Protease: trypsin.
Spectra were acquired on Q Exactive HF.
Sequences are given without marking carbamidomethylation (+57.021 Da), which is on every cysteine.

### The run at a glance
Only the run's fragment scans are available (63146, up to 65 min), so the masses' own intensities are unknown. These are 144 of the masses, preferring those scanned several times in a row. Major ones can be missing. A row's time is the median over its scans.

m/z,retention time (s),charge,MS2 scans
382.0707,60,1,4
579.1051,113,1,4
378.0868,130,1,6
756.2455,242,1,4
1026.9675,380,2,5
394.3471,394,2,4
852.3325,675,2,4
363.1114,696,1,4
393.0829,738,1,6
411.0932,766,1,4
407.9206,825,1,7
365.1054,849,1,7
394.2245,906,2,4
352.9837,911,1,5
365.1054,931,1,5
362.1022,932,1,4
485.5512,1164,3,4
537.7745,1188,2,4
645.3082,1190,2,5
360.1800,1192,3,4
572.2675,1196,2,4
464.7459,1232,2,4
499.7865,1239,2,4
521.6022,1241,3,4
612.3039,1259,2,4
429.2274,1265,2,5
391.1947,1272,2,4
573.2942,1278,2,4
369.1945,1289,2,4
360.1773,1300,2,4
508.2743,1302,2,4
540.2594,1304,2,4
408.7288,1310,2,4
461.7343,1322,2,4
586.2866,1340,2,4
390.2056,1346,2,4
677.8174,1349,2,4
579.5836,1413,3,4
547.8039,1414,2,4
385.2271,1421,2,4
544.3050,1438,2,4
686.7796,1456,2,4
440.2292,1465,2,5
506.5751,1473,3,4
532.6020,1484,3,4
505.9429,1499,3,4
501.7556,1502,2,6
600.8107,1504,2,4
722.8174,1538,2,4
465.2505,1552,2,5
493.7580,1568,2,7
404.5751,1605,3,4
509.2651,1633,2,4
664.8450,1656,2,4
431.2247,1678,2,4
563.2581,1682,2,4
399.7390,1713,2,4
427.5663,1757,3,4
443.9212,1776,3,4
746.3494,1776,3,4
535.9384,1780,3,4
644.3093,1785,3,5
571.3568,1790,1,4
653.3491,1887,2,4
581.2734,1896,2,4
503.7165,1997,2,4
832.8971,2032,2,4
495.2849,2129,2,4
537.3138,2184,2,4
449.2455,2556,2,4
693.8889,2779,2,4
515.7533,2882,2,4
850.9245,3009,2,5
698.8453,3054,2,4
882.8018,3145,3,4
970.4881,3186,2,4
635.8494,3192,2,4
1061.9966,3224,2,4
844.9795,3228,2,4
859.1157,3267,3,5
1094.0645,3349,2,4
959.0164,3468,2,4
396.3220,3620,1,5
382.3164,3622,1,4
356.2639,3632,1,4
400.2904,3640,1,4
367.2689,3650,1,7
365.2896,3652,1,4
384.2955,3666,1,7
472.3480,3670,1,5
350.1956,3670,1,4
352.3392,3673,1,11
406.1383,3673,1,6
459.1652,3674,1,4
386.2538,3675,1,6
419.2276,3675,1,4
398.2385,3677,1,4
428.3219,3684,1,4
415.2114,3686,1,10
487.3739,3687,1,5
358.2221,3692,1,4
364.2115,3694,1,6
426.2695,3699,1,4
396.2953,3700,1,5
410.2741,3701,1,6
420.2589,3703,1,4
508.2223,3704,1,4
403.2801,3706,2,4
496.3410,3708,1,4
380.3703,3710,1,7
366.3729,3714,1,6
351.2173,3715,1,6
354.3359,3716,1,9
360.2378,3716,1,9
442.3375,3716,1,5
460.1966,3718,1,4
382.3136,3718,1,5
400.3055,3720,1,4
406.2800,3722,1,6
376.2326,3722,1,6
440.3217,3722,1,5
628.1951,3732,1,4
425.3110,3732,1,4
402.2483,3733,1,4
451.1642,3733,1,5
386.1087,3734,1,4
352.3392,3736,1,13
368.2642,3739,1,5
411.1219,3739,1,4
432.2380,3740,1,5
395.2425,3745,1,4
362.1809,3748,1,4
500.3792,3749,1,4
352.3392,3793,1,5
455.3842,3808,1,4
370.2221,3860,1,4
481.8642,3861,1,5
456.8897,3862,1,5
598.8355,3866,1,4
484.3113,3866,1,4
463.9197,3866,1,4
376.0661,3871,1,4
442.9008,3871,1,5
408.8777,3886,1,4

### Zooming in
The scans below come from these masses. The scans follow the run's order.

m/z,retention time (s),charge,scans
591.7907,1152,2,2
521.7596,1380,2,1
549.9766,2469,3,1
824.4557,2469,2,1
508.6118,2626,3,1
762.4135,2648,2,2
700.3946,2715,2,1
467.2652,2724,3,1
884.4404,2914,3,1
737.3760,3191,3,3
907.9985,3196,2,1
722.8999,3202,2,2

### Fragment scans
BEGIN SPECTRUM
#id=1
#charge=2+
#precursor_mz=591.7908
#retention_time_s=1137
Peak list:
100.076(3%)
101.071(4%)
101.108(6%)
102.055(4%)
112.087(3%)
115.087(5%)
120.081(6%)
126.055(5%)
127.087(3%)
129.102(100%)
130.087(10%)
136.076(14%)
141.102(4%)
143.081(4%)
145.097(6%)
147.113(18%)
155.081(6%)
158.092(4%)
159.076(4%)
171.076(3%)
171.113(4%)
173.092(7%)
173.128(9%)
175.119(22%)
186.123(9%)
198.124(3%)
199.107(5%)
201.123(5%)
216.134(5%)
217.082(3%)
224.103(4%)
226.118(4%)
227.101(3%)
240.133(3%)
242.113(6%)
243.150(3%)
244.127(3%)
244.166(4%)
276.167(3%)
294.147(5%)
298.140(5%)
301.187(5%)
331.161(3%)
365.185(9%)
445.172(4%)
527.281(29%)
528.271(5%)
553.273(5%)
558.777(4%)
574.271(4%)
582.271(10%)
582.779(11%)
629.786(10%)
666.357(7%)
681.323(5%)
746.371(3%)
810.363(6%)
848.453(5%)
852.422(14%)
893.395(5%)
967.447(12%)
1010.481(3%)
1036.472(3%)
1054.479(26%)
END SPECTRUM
Possible sequences:
* ATSLEAM[+15.9949]TSQK (more likely than not)
Fragment matches:
147.113  y1
681.323  y6
810.363  y7
1010.481  y9
173.092  b2
129.102  y1-H2O
130.087  y1-NH3
746.371  y7-CH4SO
155.081  b2-H2O
242.113  b3-H2O
145.097  a2
582.779  precursor-H2O^2
101.071  imm(Q)
101.108  imm(K)
102.055  imm(E)

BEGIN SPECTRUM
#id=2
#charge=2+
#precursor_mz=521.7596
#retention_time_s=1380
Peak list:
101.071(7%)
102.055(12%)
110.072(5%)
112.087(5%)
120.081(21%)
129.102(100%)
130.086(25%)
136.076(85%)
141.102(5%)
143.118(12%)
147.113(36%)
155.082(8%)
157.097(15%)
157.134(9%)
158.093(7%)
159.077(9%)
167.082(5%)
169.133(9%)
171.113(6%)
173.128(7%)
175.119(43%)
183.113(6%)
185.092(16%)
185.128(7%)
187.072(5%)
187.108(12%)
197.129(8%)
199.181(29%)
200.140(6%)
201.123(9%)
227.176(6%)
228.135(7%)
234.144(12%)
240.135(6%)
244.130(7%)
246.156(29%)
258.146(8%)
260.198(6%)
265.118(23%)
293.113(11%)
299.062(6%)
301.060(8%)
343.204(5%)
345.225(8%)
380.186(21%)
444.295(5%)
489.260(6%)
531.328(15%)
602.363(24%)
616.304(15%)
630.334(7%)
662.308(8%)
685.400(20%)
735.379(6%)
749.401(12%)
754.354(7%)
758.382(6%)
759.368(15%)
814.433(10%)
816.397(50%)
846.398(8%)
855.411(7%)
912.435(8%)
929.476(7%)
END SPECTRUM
Possible sequences:
* VPSPGN[+0.9840]DISR (about even)
Fragment matches:
175.119  y1
662.308  y6
759.368  y7
380.186  y7^2
846.398  y8
197.129  b2
158.093  y1-NH3
169.133  a2
112.087  imm(R-NH3)

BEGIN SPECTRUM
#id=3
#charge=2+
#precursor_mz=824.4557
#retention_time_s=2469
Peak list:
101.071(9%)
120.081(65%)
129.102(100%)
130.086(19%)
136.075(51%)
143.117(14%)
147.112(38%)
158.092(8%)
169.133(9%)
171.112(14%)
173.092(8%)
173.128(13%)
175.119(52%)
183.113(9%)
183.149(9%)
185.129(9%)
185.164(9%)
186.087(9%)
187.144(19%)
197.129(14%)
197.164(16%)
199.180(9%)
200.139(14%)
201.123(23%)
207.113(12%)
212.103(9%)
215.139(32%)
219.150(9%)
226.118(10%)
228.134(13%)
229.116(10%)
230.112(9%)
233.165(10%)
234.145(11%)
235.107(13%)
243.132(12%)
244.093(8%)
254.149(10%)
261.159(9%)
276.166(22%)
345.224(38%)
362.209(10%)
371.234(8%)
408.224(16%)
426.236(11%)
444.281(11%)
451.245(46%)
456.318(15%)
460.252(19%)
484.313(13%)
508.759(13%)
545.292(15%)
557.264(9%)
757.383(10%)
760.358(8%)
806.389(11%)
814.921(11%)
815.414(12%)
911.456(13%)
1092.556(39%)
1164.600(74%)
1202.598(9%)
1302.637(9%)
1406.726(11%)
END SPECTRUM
Possible sequences:
* KIQ[+0.9840]LPGVFTASTTQR (more likely than not)
Fragment matches:
175.119  y1
911.456  y8
1164.600  y11
1406.726  y13
484.313  b4
158.092  y1-NH3
456.318  a4
254.149  int PGV
101.071  imm(Q)
120.081  imm(F)

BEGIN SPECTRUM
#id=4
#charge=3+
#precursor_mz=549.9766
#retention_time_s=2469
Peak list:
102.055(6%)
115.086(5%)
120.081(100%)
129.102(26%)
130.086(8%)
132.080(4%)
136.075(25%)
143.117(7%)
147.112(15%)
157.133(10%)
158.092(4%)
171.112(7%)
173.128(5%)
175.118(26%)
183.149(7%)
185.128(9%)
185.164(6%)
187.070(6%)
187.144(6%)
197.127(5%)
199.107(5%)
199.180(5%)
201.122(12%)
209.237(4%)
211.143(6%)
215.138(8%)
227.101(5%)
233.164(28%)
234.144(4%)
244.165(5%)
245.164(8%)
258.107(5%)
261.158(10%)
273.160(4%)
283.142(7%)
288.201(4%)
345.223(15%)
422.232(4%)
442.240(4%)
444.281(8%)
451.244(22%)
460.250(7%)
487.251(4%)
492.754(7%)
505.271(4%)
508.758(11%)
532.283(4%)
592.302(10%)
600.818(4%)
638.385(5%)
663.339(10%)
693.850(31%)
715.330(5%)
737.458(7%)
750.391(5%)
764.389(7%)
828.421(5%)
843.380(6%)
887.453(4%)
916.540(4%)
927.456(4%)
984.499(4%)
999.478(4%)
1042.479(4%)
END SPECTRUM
Possible sequences:
* KIQ[+0.9840]LPGVFTASTTQR (highly likely)
Fragment matches:
175.118  y1
505.271  y4
592.302  y5
663.339  y6
764.389  y7
638.385  b6
737.458  b7
158.092  y1-NH3
234.144  b4-NH3^2
120.081  imm(F)

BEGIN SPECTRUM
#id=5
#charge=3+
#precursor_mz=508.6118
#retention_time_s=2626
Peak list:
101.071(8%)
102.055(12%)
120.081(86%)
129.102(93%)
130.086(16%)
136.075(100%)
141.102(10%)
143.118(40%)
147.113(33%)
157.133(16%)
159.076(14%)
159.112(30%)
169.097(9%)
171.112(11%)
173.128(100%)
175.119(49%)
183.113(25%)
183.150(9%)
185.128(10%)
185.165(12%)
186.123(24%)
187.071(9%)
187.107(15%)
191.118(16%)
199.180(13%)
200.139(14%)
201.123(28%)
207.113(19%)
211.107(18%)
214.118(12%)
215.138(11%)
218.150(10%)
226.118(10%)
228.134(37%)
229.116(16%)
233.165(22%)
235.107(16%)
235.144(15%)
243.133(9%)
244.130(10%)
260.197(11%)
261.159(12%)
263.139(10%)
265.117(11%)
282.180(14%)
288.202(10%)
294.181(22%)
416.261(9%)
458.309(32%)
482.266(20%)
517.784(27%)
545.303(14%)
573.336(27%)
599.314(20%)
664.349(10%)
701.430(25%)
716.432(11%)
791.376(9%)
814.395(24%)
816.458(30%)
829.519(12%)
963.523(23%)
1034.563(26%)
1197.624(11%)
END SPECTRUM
Possible sequences:
* LNVYAFDKDGILR (almost certain)
Fragment matches:
175.119  y1
288.202  y2
458.309  y4
573.336  y5
701.430  y6
816.458  y7
963.523  y8
482.266  y8^2
1034.563  y9
517.784  y9^2
1197.624  y10
599.314  y10^2
228.134  b2
211.107  b2-NH3
200.139  a2
120.081  imm(F)
136.075  imm(Y)

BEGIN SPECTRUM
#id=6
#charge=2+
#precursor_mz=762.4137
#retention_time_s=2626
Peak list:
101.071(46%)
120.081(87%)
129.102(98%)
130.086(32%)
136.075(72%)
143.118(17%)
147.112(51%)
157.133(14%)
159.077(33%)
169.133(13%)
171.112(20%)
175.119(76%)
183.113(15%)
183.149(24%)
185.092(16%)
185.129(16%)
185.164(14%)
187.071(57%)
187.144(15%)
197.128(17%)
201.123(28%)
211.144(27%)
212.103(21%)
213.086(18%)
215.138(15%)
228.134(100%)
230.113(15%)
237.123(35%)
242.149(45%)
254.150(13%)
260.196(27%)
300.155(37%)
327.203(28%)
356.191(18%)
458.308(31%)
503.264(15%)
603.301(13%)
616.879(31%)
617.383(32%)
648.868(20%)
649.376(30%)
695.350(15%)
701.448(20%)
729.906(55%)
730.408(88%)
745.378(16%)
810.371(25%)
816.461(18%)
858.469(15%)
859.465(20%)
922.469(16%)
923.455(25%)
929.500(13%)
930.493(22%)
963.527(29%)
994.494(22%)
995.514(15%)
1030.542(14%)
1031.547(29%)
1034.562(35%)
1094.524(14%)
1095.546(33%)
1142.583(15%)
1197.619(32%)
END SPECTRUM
The same neutral mass as scan 5, at another charge and at about the same time. Shared peaks include that scan's b2, y1, y4, y7, y8, y9 and y10.
Possible sequences:
* LNVYAFDKDGILR (almost certain)
Fragment matches:
175.119  y1
458.308  y4
816.461  y7
963.527  y8
1034.562  y9
1197.619  y10
228.134  b2
327.203  b3
120.081  imm(F)
136.075  imm(Y)

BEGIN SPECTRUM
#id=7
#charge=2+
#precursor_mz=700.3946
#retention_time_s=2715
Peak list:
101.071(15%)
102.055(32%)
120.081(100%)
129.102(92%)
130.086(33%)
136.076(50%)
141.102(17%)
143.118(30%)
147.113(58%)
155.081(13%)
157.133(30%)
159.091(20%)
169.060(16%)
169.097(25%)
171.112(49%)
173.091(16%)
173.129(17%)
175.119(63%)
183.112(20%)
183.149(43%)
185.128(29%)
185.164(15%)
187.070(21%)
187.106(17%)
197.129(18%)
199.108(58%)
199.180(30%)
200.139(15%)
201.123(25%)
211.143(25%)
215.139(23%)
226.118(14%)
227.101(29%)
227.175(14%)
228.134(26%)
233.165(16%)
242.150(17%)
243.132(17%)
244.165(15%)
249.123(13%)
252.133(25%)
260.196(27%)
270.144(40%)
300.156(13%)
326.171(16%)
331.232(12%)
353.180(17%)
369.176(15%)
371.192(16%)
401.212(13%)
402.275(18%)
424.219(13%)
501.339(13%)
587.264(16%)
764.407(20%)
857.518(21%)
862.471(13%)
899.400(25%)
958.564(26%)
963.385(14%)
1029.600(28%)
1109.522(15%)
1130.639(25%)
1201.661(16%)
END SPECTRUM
Possible sequences:
* TPATATGDAIVAALK (almost certain)
Fragment matches:
147.113  y1
260.196  y2
331.232  y3
402.275  y4
501.339  y5
958.564  y10
1029.600  y11
1130.639  y12
199.108  b2
270.144  b3
371.192  b4
129.102  y1-H2O
130.086  y1-NH3
252.133  b3-H2O
353.180  b4-H2O
424.219  b5-H2O
171.112  a2
242.150  a3
300.156  int DAI

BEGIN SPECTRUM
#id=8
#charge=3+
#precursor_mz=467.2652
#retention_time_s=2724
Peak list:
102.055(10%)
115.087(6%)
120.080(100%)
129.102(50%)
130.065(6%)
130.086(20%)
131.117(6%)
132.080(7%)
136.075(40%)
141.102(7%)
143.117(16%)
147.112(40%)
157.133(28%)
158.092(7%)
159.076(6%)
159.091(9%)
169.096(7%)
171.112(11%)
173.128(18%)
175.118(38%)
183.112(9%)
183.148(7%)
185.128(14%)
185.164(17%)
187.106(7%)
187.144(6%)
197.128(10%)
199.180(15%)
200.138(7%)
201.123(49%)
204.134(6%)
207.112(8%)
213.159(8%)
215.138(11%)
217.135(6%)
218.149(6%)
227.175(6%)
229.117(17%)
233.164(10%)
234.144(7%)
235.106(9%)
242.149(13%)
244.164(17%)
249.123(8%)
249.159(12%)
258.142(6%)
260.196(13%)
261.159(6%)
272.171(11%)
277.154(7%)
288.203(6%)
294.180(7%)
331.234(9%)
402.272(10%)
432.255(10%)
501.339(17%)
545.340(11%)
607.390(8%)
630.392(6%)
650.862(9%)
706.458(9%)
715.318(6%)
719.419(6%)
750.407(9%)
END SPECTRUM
The same neutral mass as scan 7, in a different charge state and at about the same time. The peaks in common include that scan's y1, y2, y3, y4 and y5.
Possible sequences:
* TPATATGDAIVAALK (highly likely)
Fragment matches:
147.112  y1
260.196  y2
331.234  y3
402.272  y4
501.339  y5
715.318  b8
129.102  y1-H2O
130.086  y1-NH3
171.112  a2
242.149  a3

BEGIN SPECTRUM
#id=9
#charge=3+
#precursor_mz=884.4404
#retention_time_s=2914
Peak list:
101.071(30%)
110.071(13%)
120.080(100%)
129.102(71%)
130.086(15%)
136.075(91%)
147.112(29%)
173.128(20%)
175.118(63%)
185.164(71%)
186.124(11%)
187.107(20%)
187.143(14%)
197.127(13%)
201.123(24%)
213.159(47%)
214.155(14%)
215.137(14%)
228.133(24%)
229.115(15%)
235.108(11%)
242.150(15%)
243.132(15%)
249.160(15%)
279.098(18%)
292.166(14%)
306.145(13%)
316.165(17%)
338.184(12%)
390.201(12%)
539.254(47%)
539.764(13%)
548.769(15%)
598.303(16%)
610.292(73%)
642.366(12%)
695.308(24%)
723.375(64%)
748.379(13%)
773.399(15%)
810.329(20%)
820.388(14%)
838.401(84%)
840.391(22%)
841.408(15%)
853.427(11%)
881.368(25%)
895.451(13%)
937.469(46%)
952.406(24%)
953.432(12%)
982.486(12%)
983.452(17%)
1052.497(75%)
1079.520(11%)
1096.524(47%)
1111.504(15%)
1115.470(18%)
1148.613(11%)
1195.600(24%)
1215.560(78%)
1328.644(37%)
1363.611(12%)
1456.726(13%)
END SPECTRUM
Possible sequences:
* LVYKEDFSNVQLYDVDIASNYR (almost certain)
Fragment matches:
175.118  y1
338.184  y2
539.254  y4
610.292  y5
723.375  y6
838.401  y7
937.469  y8
1052.497  y9
1215.560  y10
1328.644  y11
213.159  b2
748.379  b6
895.451  b7
982.486  b8
1096.524  b9
548.769  b9^2
1195.600  b10
598.303  b10^2
820.388  y7-H2O
539.764  b9-H2O^2
185.164  a2
201.123  int DI-CO
214.155  int QL-CO
228.133  int VQ
229.115  int DI
235.108  int FS
242.150  int QL
279.098  int YD
292.166  int YK
101.071  imm(Q)
120.080  imm(F)
136.075  imm(Y)

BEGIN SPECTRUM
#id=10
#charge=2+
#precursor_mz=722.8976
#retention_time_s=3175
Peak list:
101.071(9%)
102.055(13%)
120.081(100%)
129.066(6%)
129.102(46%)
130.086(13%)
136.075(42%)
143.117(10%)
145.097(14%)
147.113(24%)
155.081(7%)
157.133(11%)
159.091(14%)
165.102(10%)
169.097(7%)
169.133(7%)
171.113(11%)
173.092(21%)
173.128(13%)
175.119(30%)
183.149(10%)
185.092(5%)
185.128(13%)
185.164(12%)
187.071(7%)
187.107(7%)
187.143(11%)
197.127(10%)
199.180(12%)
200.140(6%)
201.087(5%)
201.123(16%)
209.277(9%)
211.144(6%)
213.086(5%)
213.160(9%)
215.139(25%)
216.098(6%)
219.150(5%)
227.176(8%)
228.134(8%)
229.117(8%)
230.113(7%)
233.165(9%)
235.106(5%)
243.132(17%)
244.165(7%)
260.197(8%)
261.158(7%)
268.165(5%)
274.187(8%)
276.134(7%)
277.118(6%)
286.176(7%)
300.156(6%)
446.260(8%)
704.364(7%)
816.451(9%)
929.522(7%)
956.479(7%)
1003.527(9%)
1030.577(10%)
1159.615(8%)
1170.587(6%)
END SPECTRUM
Possible sequences:
* TALETLEQLGELK (almost certain)
Fragment matches:
147.113  y1
260.197  y2
446.260  y4
816.451  y7
929.522  y8
1030.577  y9
1159.615  y10
173.092  b2
286.176  b3
129.102  y1-H2O
130.086  y1-NH3
155.081  b2-H2O
268.165  b3-H2O
145.097  a2
101.071  imm(Q)
102.055  imm(E)

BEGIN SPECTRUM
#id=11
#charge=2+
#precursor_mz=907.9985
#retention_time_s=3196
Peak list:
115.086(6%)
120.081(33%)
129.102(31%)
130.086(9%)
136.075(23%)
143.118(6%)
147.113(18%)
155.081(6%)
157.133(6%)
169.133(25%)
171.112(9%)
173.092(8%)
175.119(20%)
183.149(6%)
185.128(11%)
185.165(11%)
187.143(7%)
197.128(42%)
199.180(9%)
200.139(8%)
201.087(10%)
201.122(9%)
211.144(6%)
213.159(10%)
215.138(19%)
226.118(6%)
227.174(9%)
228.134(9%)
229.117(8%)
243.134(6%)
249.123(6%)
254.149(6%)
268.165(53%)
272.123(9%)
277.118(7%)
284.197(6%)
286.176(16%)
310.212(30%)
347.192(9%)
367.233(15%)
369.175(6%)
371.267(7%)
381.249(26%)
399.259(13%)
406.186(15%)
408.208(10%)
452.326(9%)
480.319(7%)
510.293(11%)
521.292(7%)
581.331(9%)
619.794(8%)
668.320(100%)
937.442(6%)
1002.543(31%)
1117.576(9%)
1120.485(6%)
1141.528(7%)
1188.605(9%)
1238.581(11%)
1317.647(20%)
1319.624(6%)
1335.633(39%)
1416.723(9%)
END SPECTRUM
Possible sequences:
* ATLLVEADPAEALLSSSK (highly likely)
Fragment matches:
147.113  y1
408.208  y4
521.292  y5
1002.543  y10
1117.576  y11
1188.605  y12
1317.647  y13
1416.723  y14
173.092  b2
286.176  b3
399.259  b4
129.102  y1-H2O
130.086  y1-NH3
155.081  b2-H2O
268.165  b3-H2O
381.249  b4-H2O
480.319  b5-H2O
371.267  a4
272.123  int AEA
369.175  int PAEA

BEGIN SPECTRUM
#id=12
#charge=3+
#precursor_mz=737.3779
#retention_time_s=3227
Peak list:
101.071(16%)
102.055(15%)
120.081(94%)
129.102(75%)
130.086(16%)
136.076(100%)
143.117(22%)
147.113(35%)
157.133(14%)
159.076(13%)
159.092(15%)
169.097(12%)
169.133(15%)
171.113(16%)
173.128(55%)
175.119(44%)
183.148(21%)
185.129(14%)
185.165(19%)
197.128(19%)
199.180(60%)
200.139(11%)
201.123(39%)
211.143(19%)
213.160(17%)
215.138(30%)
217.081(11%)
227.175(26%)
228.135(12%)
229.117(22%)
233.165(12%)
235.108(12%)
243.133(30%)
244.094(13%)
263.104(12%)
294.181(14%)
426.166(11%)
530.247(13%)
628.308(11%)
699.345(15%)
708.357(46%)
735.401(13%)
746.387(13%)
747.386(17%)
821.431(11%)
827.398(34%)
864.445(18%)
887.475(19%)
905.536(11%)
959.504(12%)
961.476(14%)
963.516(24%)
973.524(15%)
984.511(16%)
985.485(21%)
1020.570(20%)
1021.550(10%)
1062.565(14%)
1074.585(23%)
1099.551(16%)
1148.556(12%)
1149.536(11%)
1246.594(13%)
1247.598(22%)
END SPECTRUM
Possible sequences:
* ERPASSAQYSAVVEDAAALFK (highly likely)
Fragment matches:
147.113  y1
294.181  y2
735.401  y7
864.445  y8
963.516  y9
1062.565  y10
628.308  b6
699.345  b7
827.398  b8
1247.598  b12
129.102  y1-H2O
130.086  y1-NH3
747.386  y14-H2O^2
530.247  b10-H2O^2
102.055  a1
101.071  imm(Q)
120.081  imm(F)
136.076  imm(Y)

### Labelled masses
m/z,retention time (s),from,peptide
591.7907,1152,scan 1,ATSLEAM[+15.9949]TSQK (uncertain)
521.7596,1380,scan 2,VPSPGN[+0.9840]DISR (uncertain)
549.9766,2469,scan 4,KIQ[+0.9840]LPGVFTASTTQR
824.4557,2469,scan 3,KIQ[+0.9840]LPGVFTASTTQR (uncertain)
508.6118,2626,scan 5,LNVYAFDKDGILR
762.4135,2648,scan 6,LNVYAFDKDGILR
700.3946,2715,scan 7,TPATATGDAIVAALK
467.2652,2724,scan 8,TPATATGDAIVAALK
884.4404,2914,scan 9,LVYKEDFSNVQLYDVDIASNYR
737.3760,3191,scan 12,ERPASSAQYSAVVEDAAALFK
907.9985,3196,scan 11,ATLLVEADPAEALLSSSK
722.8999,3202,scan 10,TALETLEQLGELK